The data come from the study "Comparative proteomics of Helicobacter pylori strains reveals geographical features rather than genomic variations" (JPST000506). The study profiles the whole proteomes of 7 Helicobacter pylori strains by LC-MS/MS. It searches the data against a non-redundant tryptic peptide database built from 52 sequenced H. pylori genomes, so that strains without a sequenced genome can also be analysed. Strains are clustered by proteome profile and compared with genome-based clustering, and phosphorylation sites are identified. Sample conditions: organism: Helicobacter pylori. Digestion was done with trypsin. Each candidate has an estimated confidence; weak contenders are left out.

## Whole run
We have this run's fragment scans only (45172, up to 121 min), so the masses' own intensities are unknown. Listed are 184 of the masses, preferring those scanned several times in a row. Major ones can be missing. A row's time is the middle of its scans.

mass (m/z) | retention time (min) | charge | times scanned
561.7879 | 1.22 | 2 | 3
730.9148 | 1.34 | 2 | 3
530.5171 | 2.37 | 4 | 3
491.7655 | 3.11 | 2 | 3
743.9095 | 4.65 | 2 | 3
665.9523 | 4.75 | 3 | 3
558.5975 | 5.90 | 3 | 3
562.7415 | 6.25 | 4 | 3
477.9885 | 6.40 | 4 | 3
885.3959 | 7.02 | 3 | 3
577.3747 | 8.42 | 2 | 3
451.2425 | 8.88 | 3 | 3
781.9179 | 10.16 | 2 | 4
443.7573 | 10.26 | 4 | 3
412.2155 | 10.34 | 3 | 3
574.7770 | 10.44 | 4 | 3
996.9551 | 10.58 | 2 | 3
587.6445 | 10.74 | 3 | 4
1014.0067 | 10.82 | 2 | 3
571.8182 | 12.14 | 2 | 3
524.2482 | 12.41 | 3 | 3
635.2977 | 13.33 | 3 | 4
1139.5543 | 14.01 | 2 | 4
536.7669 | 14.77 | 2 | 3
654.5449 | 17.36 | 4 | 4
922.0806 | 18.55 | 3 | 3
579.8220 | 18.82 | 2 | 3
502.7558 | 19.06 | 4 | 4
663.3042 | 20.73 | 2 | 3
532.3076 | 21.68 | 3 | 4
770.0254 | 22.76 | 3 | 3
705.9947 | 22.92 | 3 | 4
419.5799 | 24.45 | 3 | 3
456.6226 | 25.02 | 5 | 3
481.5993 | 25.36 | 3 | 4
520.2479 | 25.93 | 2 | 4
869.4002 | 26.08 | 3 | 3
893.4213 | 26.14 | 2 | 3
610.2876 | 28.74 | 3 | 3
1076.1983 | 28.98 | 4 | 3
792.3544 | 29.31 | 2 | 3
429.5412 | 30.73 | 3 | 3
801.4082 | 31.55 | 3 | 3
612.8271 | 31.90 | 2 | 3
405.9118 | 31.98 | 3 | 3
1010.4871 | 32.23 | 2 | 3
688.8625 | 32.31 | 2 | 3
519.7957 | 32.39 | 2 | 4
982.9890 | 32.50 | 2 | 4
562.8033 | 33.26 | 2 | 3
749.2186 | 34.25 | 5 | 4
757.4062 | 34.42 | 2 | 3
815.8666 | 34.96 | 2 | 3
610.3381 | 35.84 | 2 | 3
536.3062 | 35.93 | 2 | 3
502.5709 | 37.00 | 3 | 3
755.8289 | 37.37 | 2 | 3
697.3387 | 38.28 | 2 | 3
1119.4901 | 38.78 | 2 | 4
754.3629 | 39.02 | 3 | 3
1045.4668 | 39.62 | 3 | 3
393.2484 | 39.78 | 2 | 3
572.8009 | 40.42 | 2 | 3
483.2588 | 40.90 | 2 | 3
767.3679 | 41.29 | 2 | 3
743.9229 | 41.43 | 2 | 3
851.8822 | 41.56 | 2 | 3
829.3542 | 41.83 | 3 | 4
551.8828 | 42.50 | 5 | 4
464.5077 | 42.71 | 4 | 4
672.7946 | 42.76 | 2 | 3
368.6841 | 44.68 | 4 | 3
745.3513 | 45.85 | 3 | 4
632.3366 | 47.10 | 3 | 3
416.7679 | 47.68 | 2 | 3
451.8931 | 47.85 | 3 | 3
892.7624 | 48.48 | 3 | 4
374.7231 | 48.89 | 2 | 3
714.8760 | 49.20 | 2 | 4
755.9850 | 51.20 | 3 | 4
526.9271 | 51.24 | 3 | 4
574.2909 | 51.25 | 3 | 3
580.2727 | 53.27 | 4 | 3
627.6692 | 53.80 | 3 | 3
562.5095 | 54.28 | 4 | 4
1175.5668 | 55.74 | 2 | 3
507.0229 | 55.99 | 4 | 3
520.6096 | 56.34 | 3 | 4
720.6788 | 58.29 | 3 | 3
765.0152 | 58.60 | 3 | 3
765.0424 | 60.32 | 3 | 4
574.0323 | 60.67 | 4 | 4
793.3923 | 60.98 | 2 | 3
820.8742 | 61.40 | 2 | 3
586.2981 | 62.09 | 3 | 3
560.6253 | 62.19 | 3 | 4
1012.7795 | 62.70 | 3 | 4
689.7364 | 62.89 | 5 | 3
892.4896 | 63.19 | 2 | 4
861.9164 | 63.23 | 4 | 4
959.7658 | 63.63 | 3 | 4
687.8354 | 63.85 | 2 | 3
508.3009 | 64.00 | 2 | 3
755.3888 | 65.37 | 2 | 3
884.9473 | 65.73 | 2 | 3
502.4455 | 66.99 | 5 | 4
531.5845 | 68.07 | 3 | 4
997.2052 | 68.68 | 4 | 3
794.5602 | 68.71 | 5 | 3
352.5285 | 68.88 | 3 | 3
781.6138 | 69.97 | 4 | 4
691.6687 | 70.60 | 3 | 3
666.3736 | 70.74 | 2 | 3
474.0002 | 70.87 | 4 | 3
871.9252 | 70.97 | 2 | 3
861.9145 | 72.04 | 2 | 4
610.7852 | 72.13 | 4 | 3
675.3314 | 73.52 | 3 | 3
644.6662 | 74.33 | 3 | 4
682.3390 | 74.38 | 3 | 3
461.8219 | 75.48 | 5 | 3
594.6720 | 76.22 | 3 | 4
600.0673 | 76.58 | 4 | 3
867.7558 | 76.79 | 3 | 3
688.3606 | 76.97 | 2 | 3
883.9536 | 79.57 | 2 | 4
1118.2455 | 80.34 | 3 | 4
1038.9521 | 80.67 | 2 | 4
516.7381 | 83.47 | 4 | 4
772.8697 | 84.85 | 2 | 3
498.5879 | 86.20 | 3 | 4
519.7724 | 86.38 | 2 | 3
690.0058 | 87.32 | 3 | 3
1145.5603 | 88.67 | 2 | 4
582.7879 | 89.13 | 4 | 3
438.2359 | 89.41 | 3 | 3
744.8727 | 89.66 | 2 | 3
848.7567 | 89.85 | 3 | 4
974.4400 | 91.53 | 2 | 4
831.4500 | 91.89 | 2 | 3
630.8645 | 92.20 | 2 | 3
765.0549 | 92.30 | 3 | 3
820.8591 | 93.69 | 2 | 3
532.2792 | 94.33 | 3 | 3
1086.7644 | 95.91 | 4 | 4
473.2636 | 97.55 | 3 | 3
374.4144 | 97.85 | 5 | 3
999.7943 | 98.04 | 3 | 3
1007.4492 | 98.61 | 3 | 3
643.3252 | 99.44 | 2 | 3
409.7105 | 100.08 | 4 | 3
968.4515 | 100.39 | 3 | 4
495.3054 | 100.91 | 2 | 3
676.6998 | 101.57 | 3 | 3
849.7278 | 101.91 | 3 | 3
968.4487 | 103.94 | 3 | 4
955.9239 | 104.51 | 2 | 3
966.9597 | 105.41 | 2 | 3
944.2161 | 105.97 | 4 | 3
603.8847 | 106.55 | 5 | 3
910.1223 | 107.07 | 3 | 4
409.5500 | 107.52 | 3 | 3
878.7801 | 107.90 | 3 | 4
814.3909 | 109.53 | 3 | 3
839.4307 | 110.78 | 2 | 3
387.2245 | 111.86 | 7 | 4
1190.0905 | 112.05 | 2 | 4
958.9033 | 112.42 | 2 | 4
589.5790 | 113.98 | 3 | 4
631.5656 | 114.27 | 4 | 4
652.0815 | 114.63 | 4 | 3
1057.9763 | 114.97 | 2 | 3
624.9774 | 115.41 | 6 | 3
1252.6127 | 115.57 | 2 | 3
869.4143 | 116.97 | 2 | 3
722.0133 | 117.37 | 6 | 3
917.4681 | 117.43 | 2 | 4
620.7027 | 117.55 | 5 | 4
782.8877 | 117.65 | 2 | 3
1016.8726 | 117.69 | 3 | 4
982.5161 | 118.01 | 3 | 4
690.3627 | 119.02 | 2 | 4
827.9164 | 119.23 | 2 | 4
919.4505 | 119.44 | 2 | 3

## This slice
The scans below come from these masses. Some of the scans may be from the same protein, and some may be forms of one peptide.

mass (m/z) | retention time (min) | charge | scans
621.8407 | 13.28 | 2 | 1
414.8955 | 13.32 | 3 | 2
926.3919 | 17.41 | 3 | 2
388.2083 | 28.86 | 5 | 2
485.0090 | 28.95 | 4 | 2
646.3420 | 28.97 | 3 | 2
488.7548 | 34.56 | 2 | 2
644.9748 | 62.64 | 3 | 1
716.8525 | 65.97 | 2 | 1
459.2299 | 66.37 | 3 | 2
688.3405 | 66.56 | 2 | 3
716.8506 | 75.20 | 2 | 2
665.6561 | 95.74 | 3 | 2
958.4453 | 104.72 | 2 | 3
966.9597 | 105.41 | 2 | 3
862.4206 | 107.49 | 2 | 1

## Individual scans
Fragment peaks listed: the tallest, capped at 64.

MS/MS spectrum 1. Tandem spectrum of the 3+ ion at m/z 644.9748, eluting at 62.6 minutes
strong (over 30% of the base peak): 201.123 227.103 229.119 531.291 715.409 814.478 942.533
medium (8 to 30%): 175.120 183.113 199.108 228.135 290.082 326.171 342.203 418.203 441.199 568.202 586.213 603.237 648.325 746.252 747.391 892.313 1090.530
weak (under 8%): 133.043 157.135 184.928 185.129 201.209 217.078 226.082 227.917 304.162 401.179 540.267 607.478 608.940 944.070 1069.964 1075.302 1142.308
Putative IDs:
#1 QNDTGSC[Carbamidomethyl]EVQVALLNER - 0.99
Protein: Small ribosomal subunit protein uS15 (rpsO, A0AAD1DFC1)
Annotation: 715.409 is y6, 814.478 is y7, 942.533 is y8, 531.291 is y4, 229.119 is int. EV, 201.123 is int. EV-CO, 892.313 is b8, 418.203 is y3, 290.082 is int. C[Carbamidomethyl]E, 228.135 is int. VQ, 175.120 is y1, 586.213 is b6-NH3, 603.237 is b6, 746.252 is b7-NH3, 226.082 is b2-NH3, 133.043 is Imm-C(cam), 304.162 is y2, 157.135 is int. AL-CO, 401.179 is y3-NH3, 185.129 is int. AL

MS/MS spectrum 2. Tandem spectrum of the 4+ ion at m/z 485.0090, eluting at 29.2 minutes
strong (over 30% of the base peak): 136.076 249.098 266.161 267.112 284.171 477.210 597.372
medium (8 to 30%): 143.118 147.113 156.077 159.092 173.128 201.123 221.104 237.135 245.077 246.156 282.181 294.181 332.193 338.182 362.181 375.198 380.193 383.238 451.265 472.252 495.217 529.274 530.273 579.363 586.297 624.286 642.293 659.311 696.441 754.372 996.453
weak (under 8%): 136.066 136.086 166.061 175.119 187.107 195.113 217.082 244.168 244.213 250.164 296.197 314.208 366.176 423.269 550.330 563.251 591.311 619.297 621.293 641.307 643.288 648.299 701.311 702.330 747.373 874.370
Putative IDs:
#1 EHLDFKDEQVVLTVHK - 0.99
Protein: Beta-ketoacyl-[acyl-carrier-protein] synthase III (fabH, O24994)
Annotation: 267.112 is b2, 284.171 is y2, 597.372 is y5, 249.098 is b2-H2O, 266.161 is y2-H2O, 477.210 is b4-H2O, 696.441 is y6, 383.238 is y3, 642.293 is b5, 147.113 is y1, 237.135 is int. VH, 380.193 is b3, 495.217 is b4, 624.286 is b5-H2O, 245.077 is int. DE, 579.363 is y5-H2O, 362.181 is b3-H2O, 451.265 is int. LTVH, 338.182 is int. TVH, 173.128 is int. TV-CO, 201.123 is int. TV, 996.453 is b8-H2O, 366.176 is int. HLD, 217.082 is int. DE-CO, 621.293 is b10 2+, 314.208 is int. VLT, 563.251 is b9-NH3 2+, 296.197 is int. VLT-H2O

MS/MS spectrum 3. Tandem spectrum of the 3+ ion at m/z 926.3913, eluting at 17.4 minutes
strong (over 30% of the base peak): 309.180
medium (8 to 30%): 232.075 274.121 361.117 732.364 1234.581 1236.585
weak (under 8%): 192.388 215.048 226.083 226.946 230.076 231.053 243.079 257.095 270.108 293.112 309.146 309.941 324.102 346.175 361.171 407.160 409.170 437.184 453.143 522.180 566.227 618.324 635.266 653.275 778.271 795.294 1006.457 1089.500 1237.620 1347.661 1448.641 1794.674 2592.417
Putative IDs: no peptide assigned

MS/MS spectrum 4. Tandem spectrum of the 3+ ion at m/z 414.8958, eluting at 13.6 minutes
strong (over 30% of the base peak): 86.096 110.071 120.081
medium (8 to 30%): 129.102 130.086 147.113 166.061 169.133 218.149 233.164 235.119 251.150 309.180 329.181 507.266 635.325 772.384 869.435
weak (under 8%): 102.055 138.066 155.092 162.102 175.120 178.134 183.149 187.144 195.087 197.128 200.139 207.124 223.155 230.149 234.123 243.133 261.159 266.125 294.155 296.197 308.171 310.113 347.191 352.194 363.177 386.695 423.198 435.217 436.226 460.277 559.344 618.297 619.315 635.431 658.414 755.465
Putative IDs:
#1 LFIPHQANFR - 0.99
Protein: Beta-ketoacyl-[acyl-carrier-protein] synthase III (fabH, O24994)
Annotation: 86.096 is Imm-L/I, 120.081 is Imm-F, 110.071 is Imm-H, 635.325 is y5, 233.164 is a2, 235.119 is int. PH, 507.266 is y4, 869.435 is y7, 772.384 is y6, 261.159 is b2, 207.124 is int. PH-CO, 618.297 is y5-NH3, 175.120 is y1, 435.217 is y7 2+, 266.125 is int. HQ, 386.695 is y6 2+, 363.177 is int. PHQ, 436.226 is y3

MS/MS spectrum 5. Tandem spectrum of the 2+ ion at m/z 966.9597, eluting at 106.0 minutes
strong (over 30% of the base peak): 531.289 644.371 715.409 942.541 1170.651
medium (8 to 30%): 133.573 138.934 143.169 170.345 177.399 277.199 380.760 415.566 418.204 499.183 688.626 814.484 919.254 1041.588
Same neutral mass as scan 1, at another charge, but 43 min later. The peaks in common include that scan's y3, y4, y6, y7 and y8.
Putative IDs:
#1 QNDTGSC[Carbamidomethyl]EVQVALLNER - 0.99
Protein: Small ribosomal subunit protein uS15 (rpsO, A0AAD1DFC1)
Annotation: 715.409 is y6, 531.289 is y4, 942.541 is y8, 644.371 is y5, 1170.651 is y10, 1041.588 is y9, 499.183 is b5-NH3, 418.204 is y3, 814.484 is y7

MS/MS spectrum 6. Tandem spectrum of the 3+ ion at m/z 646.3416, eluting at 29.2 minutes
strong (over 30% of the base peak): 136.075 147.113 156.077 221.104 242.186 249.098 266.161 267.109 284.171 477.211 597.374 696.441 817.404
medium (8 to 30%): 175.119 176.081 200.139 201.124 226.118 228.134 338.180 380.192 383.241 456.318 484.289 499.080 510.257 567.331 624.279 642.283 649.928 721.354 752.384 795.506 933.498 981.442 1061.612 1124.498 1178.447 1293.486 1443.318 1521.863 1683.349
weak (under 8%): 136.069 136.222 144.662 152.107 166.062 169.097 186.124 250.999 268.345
Same neutral mass as scan 2, in a different charge state and at about the same time. Shared peaks include that scan's b2, b3, b5, y1, y2, y3, y5 and y6.
Putative IDs:
#1 EHLDFKDEQVVLTVHK - 0.99
Protein: Beta-ketoacyl-[acyl-carrier-protein] synthase III (fabH, O24994)
Annotation: 267.109 is b2, 249.098 is b2-H2O, 284.171 is y2, 696.441 is y6, 266.161 is y2-H2O, 477.211 is b4-H2O, 597.374 is y5, 147.113 is y1, 795.506 is y7, 1124.498 is b9-H2O, 200.139 is int. QV-CO, 624.279 is b5-H2O, 228.134 is int. QV, 380.192 is b3, 338.180 is int. TVH, 383.241 is y3, 484.289 is y4, 201.124 is int. TV, 642.283 is b5

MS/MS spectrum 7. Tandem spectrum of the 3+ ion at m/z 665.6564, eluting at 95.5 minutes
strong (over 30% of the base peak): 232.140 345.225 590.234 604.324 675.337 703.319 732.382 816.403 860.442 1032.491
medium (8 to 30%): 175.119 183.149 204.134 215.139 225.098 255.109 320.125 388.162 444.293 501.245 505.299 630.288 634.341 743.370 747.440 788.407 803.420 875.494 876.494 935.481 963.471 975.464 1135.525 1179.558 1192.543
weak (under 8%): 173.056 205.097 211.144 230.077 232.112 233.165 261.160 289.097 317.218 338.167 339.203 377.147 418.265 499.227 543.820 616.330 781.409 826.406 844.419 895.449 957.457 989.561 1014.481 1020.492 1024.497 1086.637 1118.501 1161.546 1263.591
Putative IDs:
#1 DRGTC[Carbamidomethyl]ILFGDGAGAC[Carbamidomethyl]VIGR - 0.99
Protein: Beta-ketoacyl-[acyl-carrier-protein] synthase III (fabH, O24994)
Annotation: 732.382 is y7, 816.403 is b7, 703.319 is b6, 1032.491 is y11, 604.324 is y5, 860.442 is y9, 232.140 is y2, 590.234 is b5, 345.225 is y3, 788.407 is a7, 1179.558 is y12, 963.471 is b8, 444.293 is y4, 975.464 is y10, 803.420 is y8, 1135.525 is b10, 320.125 is int. FGD, 175.119 is y1, 935.481 is a8, 1192.543 is b11, 255.109 is b2-NH3, 230.077 is int. GDG, 233.165 is int. LF-CO, 1014.481 is y11-H2O, 173.056 is int. GD, 377.147 is int. FGDG, 205.097 is int. FG, 1161.546 is y12-H2O, 289.097 is int. GAC[Carbamidomethyl], 1020.492 is b9, 1263.591 is b12, 1118.501 is b10-NH3, 261.160 is int. LF, 957.457 is y10-H2O

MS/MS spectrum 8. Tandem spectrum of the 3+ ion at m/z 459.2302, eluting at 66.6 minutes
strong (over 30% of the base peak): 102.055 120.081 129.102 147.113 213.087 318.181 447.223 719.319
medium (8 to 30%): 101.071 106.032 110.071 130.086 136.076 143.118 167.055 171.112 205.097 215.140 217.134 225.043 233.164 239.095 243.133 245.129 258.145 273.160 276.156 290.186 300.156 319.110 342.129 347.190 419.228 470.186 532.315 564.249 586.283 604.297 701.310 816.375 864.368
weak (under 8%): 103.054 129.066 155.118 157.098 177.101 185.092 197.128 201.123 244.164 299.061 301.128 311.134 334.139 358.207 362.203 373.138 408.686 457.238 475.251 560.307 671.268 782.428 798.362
Putative IDs:
#1 FGIEIPDEQAEK - 0.99
Protein: Acyl carrier protein (acpP, A0A0B2EQ98)
Annotation: 129.102 is y1-H2O, 120.081 is Imm-F, 147.113 is y1, 719.319 is y6, 102.055 is Imm-E, 213.087 is int. PD, 447.223 is b4, 318.181 is b3, 130.086 is y1-NH3, 816.375 is y7, 143.118 is int. GI-CO, 347.190 is y3, 171.112 is int. GI, 205.097 is b2, 243.133 is int. IE, 604.297 is y5, 300.156 is int. GIE, 470.186 is int. PDEQ, 419.228 is a4, 342.129 is int. PDE, 101.071 is Imm-Q, 701.310 is y6-H2O, 258.145 is y2-H2O, 532.315 is a5, 586.283 is y5-H2O, 276.156 is y2, 215.140 is int. IE-CO, 290.186 is a3, 475.251 is y4, 560.307 is b5, 457.238 is y4-H2O, 185.092 is int. PD-CO, 798.362 is y7-H2O, 177.101 is a2, 373.138 is int. DEQ, 408.686 is y7 2+

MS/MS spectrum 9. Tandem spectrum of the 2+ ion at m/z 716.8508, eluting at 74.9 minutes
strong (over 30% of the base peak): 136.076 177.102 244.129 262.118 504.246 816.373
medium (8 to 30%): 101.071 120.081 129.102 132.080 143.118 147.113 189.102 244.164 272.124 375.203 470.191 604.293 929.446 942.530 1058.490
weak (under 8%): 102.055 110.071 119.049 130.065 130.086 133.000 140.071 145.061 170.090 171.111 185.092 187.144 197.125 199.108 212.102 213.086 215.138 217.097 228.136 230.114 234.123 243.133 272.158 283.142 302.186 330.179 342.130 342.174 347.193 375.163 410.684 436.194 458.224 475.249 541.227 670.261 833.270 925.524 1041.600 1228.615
Putative IDs:
#1 FNIEIPDEQAEK - 0.99
Protein: a variant or close relative of Acyl carrier protein (acpP, A0A0B2EQ98)
Annotation: 262.118 is b2, 816.373 is y7, 504.246 is b4, 147.113 is y1, 129.102 is y1-H2O, 375.203 is b3, 120.081 is Imm-F, 1058.490 is y9, 101.071 is Imm-Q, 604.293 is y5, 929.446 is y8, 470.191 is int. PDEQ, 130.086 is y1-NH3, 213.086 is int. PD, 185.092 is int. PD-CO, 541.227 is int. PDEQA, 458.224 is y4-NH3, 347.193 is y3, 342.130 is int. PDE, 475.249 is y4, 243.133 is int. IE, 102.055 is Imm-E, 234.123 is a2, 228.136 is int. NI, 215.138 is int. IE-CO

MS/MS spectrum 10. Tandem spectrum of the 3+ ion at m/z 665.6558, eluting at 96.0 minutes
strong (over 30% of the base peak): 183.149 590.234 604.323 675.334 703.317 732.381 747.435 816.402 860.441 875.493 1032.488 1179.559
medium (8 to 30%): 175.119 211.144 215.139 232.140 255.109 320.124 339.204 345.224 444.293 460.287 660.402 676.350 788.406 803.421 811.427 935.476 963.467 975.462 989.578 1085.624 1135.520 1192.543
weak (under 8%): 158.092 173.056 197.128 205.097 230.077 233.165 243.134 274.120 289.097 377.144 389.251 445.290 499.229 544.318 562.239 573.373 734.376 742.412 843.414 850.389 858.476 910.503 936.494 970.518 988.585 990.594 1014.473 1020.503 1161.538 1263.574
The same precursor as scan 7. Recurring here: scan 7's y4, y5, y7, y8, y9, y10, y11 and y12.
Putative IDs:
#1 DRGTC[Carbamidomethyl]ILFGDGAGAC[Carbamidomethyl]VIGR - 0.99
Protein: Beta-ketoacyl-[acyl-carrier-protein] synthase III (fabH, O24994)
Annotation: 732.381 is y7, 816.402 is b7, 703.317 is b6, 860.441 is y9, 1032.488 is y11, 604.323 is y5, 590.234 is b5, 1179.559 is y12, 232.140 is y2, 345.224 is y3, 788.406 is a7, 444.293 is y4, 975.462 is y10, 963.467 is b8, 803.421 is y8, 175.119 is y1, 1192.543 is b11, 1135.520 is b10, 320.124 is int. FGD, 255.109 is b2-NH3, 935.476 is a8, 1014.473 is y11-H2O, 205.097 is int. FG, 289.097 is int. GAC[Carbamidomethyl], 1161.538 is y12-H2O, 158.092 is y1-NH3, 843.414 is y9-NH3, 377.144 is int. FGDG, 173.056 is int. GD, 230.077 is int. GDG, 274.120 is int. C[Carbamidomethyl]I, 562.239 is a5, 1263.574 is b12
Apparently also in the isolation window: ELPLQSSIATLR/2 at m/z 664.38, with 243.134 is b2, 389.251 is y3, 460.287 is y4, 573.373 is y5, 660.402 is y6, 747.435 is y7, 875.493 is y8, 1085.624 is y10

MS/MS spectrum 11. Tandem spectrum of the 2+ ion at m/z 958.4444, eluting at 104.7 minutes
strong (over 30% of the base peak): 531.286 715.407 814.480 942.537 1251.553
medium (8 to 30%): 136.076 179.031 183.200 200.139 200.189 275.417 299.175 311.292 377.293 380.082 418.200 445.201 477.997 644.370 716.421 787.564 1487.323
Compared with scan 1, the neutral mass is about 17.03 Da lighter. Recurring here: scan 1's y3, y4, y6, y7 and y8.
Putative IDs:
#1 [Gln->pyro-Glu]-QNDTGSC[Carbamidomethyl]EVQVALLNER - 0.90
Protein: Small ribosomal subunit protein uS15 (rpsO, A0AAD1DFC1)
Annotation: 942.537 is y8, 715.407 is y6, 814.480 is y7, 531.286 is y4, 418.200 is y3, 644.370 is y5

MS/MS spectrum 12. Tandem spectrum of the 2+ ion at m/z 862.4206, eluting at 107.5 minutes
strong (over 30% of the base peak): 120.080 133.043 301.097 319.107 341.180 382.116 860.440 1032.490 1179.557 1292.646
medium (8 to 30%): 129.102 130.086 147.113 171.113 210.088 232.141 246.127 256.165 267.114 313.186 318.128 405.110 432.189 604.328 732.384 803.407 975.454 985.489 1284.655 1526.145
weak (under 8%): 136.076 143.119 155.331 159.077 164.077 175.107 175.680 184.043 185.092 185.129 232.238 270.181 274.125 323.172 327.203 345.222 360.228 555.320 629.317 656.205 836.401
Against scan 10, this peptide measures about 271.12 Da lighter. Shared peaks include that scan's y3, y5, y7, y8, y9, y10, y11 and y12. Moved by the same mass: scan 10's b5 to 319.107 (b3 here), b6 to 432.189 (b4 here).
Putative IDs:
#1 GTC[Carbamidomethyl]ILFGDGAGAC[Carbamidomethyl]VIGR - 0.99
Protein: Beta-ketoacyl-[acyl-carrier-protein] synthase III (fabH, O24994)
Annotation: 1179.557 is y12, 1032.490 is y11, 860.440 is y9, 319.107 is b3, 1292.646 is y13, 301.097 is b3-H2O, 120.080 is Imm-F, 133.043 is Imm-C(cam), 732.384 is y7, 232.141 is y2, 604.328 is y5, 432.189 is b4, 975.454 is y10, 803.407 is y8, 171.113 is int. IG, 345.222 is y3, 270.181 is int. VIG, 143.119 is int. IG-CO, 159.077 is b2

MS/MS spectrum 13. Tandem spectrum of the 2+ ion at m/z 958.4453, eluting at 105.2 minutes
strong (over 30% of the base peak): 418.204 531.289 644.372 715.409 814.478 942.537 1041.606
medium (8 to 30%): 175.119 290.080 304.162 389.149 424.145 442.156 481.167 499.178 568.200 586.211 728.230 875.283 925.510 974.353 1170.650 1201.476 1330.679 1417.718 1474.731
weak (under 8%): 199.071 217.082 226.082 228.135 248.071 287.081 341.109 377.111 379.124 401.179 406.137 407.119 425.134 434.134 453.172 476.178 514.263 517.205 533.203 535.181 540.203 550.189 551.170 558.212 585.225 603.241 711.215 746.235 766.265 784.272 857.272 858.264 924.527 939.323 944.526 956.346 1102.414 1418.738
The same precursor as scan 11. Shared peaks include scan 11's y3, y4, y5, y6, y7 and y8.
Putative IDs:
#1 [Gln->pyro-Glu]-QNDTGSC[Carbamidomethyl]EVQVALLNER - 0.99
Protein: Small ribosomal subunit protein uS15 (rpsO, A0AAD1DFC1)
Annotation: 715.409 is y6, 942.537 is y8, 531.289 is y4, 418.204 is y3, 644.372 is y5, 814.478 is y7, 1041.606 is y9, 1330.679 is y11, 442.156 is b4, 481.167 is b5-H2O, 1170.650 is y10, 586.211 is b6, 499.178 is b5, 175.119 is y1, 568.200 is b6-H2O, 424.145 is b4-H2O, 290.080 is int. C[Carbamidomethyl]E, 389.149 is int. C[Carbamidomethyl]EV, 304.162 is y2, 875.283 is b8, 1201.476 is b11, 974.353 is b9, 1474.731 is y13, 1417.718 is y12, 925.510 is y8-NH3, 728.230 is b7-H2O, 857.272 is b8-H2O, 956.346 is b9-H2O, 401.179 is y3-NH3, 341.109 is b3, 858.264 is b8-NH3, 434.134 is int. GSC[Carbamidomethyl]E, 226.082 is b2, 377.111 is int. SC[Carbamidomethyl]E, 425.134 is b4-NH3, 228.135 is int. VQ, 199.071 is int. DT-H2O, 517.205 is int. C[Carbamidomethyl]EVQ, 406.137 is int. TGSC[Carbamidomethyl], 924.527 is y8-H2O, 558.212 is a6, 476.178 is int. SC[Carbamidomethyl]EV, 514.263 is y4-NH3, 1102.414 is b10, 746.235 is b7, 217.082 is int. DT, 248.071 is int. SC[Carbamidomethyl]

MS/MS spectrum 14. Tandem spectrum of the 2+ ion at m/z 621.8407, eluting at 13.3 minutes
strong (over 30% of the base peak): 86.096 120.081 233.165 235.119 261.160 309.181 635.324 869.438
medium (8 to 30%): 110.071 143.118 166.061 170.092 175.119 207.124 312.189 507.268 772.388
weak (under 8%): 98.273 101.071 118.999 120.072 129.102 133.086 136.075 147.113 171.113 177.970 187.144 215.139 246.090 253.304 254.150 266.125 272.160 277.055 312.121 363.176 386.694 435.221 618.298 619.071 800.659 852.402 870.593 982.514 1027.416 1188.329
Same neutral mass as scan 4, in a different charge state and at about the same time. Shared peaks include scan 4's b2, y1, y4, y5, y6, y6 2+, y7 and y7 2+.
Putative IDs:
#1 LFIPHQANFR - 0.99
Protein: Beta-ketoacyl-[acyl-carrier-protein] synthase III (fabH, O24994)
Annotation: 869.438 is y7, 120.081 is Imm-F, 86.096 is Imm-L/I, 261.160 is b2, 233.165 is a2, 235.119 is int. PH, 635.324 is y5, 110.071 is Imm-H, 507.268 is y4, 772.388 is y6, 175.119 is y1, 207.124 is int. PH-CO, 435.221 is y7 2+, 982.514 is y8, 363.176 is int. PHQ, 618.298 is y5-NH3, 386.694 is y6 2+, 852.402 is y7-NH3, 101.071 is Imm-Q, 266.125 is int. HQ

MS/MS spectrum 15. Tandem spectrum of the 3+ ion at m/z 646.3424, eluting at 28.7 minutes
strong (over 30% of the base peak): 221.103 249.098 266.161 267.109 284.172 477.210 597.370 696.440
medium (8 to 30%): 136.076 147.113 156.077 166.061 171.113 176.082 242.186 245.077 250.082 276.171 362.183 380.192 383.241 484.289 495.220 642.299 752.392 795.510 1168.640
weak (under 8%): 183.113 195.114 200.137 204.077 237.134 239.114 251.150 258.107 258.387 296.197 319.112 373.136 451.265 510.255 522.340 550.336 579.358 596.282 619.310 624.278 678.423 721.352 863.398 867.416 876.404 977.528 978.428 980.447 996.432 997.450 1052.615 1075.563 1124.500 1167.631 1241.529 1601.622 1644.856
Same neutral mass as scan 2, in a different charge state. Recurring here: that scan's b2, b3, b4, y1, y2, y3, y5 and y6.
Putative IDs:
#1 EHLDFKDEQVVLTVHK - 0.99
Protein: Beta-ketoacyl-[acyl-carrier-protein] synthase III (fabH, O24994)
Annotation: 249.098 is b2-H2O, 267.109 is b2, 284.172 is y2, 696.440 is y6, 597.370 is y5, 477.210 is b4-H2O, 266.161 is y2-H2O, 380.192 is b3, 795.510 is y7, 484.289 is y4, 147.113 is y1, 362.183 is b3-H2O, 383.241 is y3, 276.171 is int. FK, 245.077 is int. DE, 495.220 is b4, 1167.631 is y10, 451.265 is int. LTVH, 1124.500 is b9-H2O, 373.136 is int. DEQ, 237.134 is int. VH, 239.114 is a2, 251.150 is int. HL, 1052.615 is y9, 579.358 is y5-H2O, 678.423 is y6-H2O, 258.107 is int. EQ, 996.432 is b8-H2O, 624.278 is b5-H2O

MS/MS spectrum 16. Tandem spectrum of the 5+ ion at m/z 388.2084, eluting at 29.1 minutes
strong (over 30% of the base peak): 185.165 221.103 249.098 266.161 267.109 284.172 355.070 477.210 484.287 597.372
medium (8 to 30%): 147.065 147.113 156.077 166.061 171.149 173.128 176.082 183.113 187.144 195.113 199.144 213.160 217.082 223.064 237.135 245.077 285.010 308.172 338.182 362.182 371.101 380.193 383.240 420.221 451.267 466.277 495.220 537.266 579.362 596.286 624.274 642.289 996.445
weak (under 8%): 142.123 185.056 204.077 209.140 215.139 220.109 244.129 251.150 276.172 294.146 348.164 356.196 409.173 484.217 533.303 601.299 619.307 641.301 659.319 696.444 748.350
Same neutral mass as scan 15, at another charge and at about the same time. Shared peaks include that scan's b3, b4, y1, y2, y3, y4, y5 and y6.
Putative IDs:
#1 EHLDFKDEQVVLTVHK - 0.99
Protein: Beta-ketoacyl-[acyl-carrier-protein] synthase III (fabH, O24994)
Annotation: 249.098 is b2-H2O, 484.287 is y4, 284.172 is y2, 477.210 is b4-H2O, 185.165 is int. VL-CO, 597.372 is y5, 266.161 is y2-H2O, 267.109 is b2, 338.182 is int. TVH, 171.149 is int. VV-CO, 362.182 is b3-H2O, 383.240 is y3, 237.135 is int. VH, 495.220 is b4, 380.193 is b3, 642.289 is b5, 213.160 is int. VL, 147.113 is y1, 245.077 is int. DE, 466.277 is y4-H2O, 579.362 is y5-H2O, 624.274 is b5-H2O, 217.082 is int. DE-CO, 187.144 is int. LT-CO, 451.267 is int. LTVH, 996.445 is b8-H2O, 199.144 is int. VV, 696.444 is y6, 276.172 is int. FK, 244.129 is int. KD, 215.139 is int. LT, 209.140 is int. VH-CO, 251.150 is int. HL

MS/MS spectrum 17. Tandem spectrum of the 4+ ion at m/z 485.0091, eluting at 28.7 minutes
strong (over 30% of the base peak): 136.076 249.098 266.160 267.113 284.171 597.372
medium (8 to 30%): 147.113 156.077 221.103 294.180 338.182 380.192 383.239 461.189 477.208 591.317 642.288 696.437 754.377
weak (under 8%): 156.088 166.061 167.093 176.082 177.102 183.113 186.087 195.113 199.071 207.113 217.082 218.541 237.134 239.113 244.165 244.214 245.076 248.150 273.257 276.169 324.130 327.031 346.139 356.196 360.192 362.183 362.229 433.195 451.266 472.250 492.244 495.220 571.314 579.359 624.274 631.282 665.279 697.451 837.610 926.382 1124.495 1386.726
Same precursor as scan 2. The peaks in common include that scan's b3, b4, b5, y1, y2, y3, y5 and y6.
Putative IDs:
#1 EHLDFKDEQVVLTVHK - 0.99
Protein: Beta-ketoacyl-[acyl-carrier-protein] synthase III (fabH, O24994)
Annotation: 284.171 is y2, 597.372 is y5, 249.098 is b2-H2O, 266.160 is y2-H2O, 477.208 is b4-H2O, 696.437 is y6, 383.239 is y3, 147.113 is y1, 380.192 is b3, 338.182 is int. TVH, 642.288 is b5, 362.183 is b3-H2O, 495.220 is b4, 237.134 is int. VH, 451.266 is int. LTVH, 245.076 is int. DE, 276.169 is int. FK, 624.274 is b5-H2O, 579.359 is y5-H2O, 239.113 is a2, 1124.495 is b9-H2O, 217.082 is int. DE-CO

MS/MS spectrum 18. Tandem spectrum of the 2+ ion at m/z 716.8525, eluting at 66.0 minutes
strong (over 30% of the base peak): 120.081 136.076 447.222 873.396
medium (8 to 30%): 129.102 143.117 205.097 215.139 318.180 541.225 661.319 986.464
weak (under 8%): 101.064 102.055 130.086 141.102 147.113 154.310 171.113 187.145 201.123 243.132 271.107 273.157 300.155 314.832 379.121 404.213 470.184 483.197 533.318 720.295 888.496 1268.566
Relative to scan 8, this peptide measures about 57.02 Da heavier. The peaks in common include that scan's b2, b3, b4 and y1. Shifted by that mass: that scan's y3 to 404.213, y5 to 661.319, y7 to 873.396.
Putative IDs:
#1 FGIEIPDEQAE[Carbamidomethyl]K - 0.70
#2 something else - 0.30
Protein: Acyl carrier protein (acpP, A0A0B2EQ98), if the peptide is right
Annotation: 873.396 is y7, 120.081 is Imm-F, 447.222 is b4, 318.180 is b3, 129.102 is y1-H2O, 143.117 is int. GI-CO, 205.097 is b2, 986.464 is y8, 215.139 is int. IE-CO, 541.225 is int. PDEQA, 661.319 is y5, 130.086 is y1-NH3, 300.155 is int. GIE, 171.113 is int. GI, 470.184 is int. PDEQ, 147.113 is y1, 404.213 is y3, 243.132 is int. IE, 1268.566 is b11-H2O, 102.055 is Imm-E

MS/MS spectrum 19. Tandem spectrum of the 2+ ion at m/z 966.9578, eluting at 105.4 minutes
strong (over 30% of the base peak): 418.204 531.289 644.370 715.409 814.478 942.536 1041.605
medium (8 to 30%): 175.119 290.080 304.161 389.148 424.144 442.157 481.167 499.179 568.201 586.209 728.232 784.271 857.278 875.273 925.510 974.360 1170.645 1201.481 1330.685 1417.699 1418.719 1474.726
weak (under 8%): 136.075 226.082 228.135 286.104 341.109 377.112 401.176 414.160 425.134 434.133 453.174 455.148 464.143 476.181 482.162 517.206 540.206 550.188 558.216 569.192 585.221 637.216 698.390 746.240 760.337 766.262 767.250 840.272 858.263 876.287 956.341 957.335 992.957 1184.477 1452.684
Same neutral mass as scan 1, at another charge, but 43 min later. Shared peaks include scan 1's y1, y2, y3, y4, y6, y7 and y8.
Putative IDs:
#1 QNDTGSC[Carbamidomethyl]EVQVALLNER - 0.99
Protein: Small ribosomal subunit protein uS15 (rpsO, A0AAD1DFC1)
Annotation: 715.409 is y6, 942.536 is y8, 418.204 is y3, 531.289 is y4, 644.370 is y5, 814.478 is y7, 1041.605 is y9, 499.179 is b5-NH3, 1170.645 is y10, 442.157 is b4-NH3, 586.209 is b6-NH3, 1330.685 is y11, 175.119 is y1, 290.080 is int. C[Carbamidomethyl]E, 974.360 is b9-NH3, 1201.481 is b11-NH3, 304.161 is y2, 1474.726 is y13, 1417.699 is y12, 389.148 is int. C[Carbamidomethyl]EV, 925.510 is y8-NH3, 434.133 is int. GSC[Carbamidomethyl]E, 476.181 is int. SC[Carbamidomethyl]EV, 226.082 is b2-NH3, 341.109 is b3-NH3, 377.112 is int. SC[Carbamidomethyl]E, 517.206 is int. C[Carbamidomethyl]EVQ, 401.176 is y3-NH3, 228.135 is int. VQ, 585.221 is b6-H2O, 746.240 is b7-NH3

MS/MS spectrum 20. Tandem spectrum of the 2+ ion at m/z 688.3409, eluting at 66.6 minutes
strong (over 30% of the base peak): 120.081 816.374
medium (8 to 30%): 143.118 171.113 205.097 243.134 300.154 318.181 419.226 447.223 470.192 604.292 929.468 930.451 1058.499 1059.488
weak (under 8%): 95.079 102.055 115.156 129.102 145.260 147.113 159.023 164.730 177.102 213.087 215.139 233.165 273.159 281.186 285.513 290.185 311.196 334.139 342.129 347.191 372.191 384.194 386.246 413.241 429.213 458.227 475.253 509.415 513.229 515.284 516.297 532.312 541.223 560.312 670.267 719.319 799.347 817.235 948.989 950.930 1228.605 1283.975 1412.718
The same neutral mass as scan 8, at another charge and at about the same time. Shared peaks include scan 8's b4, b5, y1, y3, y4, y5, y6 and y7.
Putative IDs:
#1 FGIEIPDEQAEK - 0.99
Protein: Acyl carrier protein (acpP, A0A0B2EQ98)
Annotation: 816.374 is y7, 120.081 is Imm-F, 447.223 is b4, 318.181 is b3, 205.097 is b2, 243.134 is int. IE, 1058.499 is y9, 604.292 is y5, 300.154 is int. GIE, 171.113 is int. GI, 419.226 is a4, 143.118 is int. GI-CO, 541.223 is int. PDEQA, 215.139 is int. IE-CO, 670.267 is int. PDEQAE, 342.129 is int. PDE, 532.312 is a5, 213.087 is int. PD, 347.191 is y3, 147.113 is y1, 129.102 is y1-H2O, 429.213 is b4-H2O, 719.319 is y6, 413.241 is int. GIEI, 177.102 is a2, 475.253 is y4, 458.227 is y4-NH3, 1228.605 is y11, 290.185 is a3, 560.312 is b5, 799.347 is y7-NH3, 102.055 is Imm-E

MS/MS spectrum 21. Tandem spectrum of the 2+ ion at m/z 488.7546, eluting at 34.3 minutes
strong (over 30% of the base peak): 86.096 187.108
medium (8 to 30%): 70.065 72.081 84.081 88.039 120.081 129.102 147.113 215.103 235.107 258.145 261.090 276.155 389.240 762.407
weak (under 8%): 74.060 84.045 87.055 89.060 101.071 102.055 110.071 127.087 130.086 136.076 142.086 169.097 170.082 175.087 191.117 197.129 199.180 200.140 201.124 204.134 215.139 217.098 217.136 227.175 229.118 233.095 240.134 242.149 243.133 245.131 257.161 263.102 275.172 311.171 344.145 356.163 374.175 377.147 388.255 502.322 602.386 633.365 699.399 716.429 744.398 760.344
Putative IDs:
#1 DVEMILEK - 0.99
Protein: Beta-ketoacyl-[acyl-carrier-protein] synthase III (fabH, O24994)
Annotation: 187.108 is a2, 86.096 is Imm-L/I, 72.081 is Imm-V, 147.113 is y1, 215.103 is b2, 129.102 is y1-H2O, 762.407 is y6, 258.145 is y2-H2O, 84.081 is Imm-K-NH3, 261.090 is int. EM, 389.240 is y3, 88.039 is a1, 276.155 is y2, 130.086 is y1-NH3, 374.175 is int. EMI, 84.045 is Imm-E-H2O, 633.365 is y5, 502.322 is y4, 102.055 is Imm-E, 356.163 is int. EMI-H2O, 243.133 is int. LE, 215.139 is int. LE-CO, 245.131 is int. MI, 344.145 is b3, 744.398 is y6-H2O, 201.124 is int. VE-CO, 217.136 is int. MI-CO, 227.175 is int. IL, 229.118 is int. VE, 233.095 is int. EM-CO, 199.180 is int. IL-CO

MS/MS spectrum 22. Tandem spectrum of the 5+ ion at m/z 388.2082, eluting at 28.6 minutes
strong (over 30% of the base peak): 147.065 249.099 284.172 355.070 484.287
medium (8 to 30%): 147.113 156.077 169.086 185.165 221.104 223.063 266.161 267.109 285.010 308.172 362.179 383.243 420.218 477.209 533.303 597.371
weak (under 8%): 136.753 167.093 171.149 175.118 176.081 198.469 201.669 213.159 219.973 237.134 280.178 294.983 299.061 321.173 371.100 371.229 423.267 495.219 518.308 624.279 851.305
Same neutral mass as scan 15, at another charge and at about the same time. The peaks in common include that scan's b2, b4, y1, y2, y3, y4 and y5.
Putative IDs:
#1 EHLDFKDEQVVLTVHK - 0.90
Protein: Beta-ketoacyl-[acyl-carrier-protein] synthase III (fabH, O24994)
Annotation: 249.099 is b2-H2O, 484.287 is y4, 284.172 is y2, 477.209 is b4-H2O, 266.161 is y2-H2O, 267.109 is b2, 383.243 is y3, 147.113 is y1, 362.179 is b3-H2O, 597.371 is y5, 495.219 is b4, 624.279 is b5-H2O

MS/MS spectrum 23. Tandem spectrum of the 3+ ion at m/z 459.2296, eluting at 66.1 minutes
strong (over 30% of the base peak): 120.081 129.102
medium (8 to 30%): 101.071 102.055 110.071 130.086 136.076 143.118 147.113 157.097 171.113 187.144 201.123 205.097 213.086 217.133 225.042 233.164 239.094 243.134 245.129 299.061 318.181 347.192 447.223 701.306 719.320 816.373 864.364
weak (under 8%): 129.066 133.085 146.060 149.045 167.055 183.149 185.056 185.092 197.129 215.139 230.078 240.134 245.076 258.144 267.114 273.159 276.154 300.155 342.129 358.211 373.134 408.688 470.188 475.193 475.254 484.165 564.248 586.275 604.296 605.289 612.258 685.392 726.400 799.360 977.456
The same neutral mass as scan 20, at another charge and at about the same time. The peaks in common include scan 20's b3, b4, y1, y3, y4, y5, y6 and y7.
Putative IDs:
#1 FGIEIPDEQAEK - 0.99
Protein: Acyl carrier protein (acpP, A0A0B2EQ98)
Annotation: 129.102 is y1-H2O, 120.081 is Imm-F, 147.113 is y1, 719.320 is y6, 318.181 is b3, 130.086 is y1-NH3, 447.223 is b4, 102.055 is Imm-E, 816.373 is y7, 101.071 is Imm-Q, 701.306 is y6-H2O, 205.097 is b2, 347.192 is y3, 300.155 is int. GIE, 470.188 is int. PDEQ, 604.296 is y5, 342.129 is int. PDE, 258.144 is y2-H2O, 373.134 is int. DEQ, 475.254 is y4, 408.688 is y7 2+, 276.154 is y2

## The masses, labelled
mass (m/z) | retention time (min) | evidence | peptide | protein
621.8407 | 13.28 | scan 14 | LFIPHQANFR | fabH
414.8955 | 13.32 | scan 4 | LFIPHQANFR | fabH
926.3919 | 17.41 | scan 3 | unlabelled | -
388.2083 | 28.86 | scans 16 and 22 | EHLDFKDEQVVLTVHK | fabH
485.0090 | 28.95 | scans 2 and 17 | EHLDFKDEQVVLTVHK | fabH
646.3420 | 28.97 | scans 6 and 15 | EHLDFKDEQVVLTVHK | fabH
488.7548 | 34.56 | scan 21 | DVEMILEK | fabH
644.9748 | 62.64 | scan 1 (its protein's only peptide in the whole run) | QNDTGSC[Carbamidomethyl]EVQVALLNER | rpsO (rests on one peptide)
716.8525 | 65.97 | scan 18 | FGIEIPDEQAE[Carbamidomethyl]K (uncertain) | acpP, if the peptide is right
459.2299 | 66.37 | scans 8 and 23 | FGIEIPDEQAEK | acpP
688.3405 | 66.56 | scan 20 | FGIEIPDEQAEK | acpP
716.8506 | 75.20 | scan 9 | FNIEIPDEQAEK | a variant or close relative of acpP
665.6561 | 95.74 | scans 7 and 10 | DRGTC[Carbamidomethyl]ILFGDGAGAC[Carbamidomethyl]VIGR | fabH
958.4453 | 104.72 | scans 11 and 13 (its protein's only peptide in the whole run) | [Gln->pyro-Glu]-QNDTGSC[Carbamidomethyl]EVQVALLNER | rpsO (rests on one peptide)
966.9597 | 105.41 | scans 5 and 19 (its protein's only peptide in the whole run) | QNDTGSC[Carbamidomethyl]EVQVALLNER | rpsO (rests on one peptide)
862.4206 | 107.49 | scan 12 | GTC[Carbamidomethyl]ILFGDGAGAC[Carbamidomethyl]VIGR | fabH

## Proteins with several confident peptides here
- Scans 2, 4, 6, 7, 10, 12, 14, 15, 16, 17, 21 and 22: 5 peptides of Beta-ketoacyl-[acyl-carrier-protein] synthase III (fabH, O24994). These scans cover residues 153-171, 234-241, 251-260 and 267-282 of its 331 residues.
- Scans 8, 9, 20 and 23: 2 peptides of Acyl carrier protein (acpP, A0A0B2EQ98) or of its close relatives. Scan 18 may belong here too.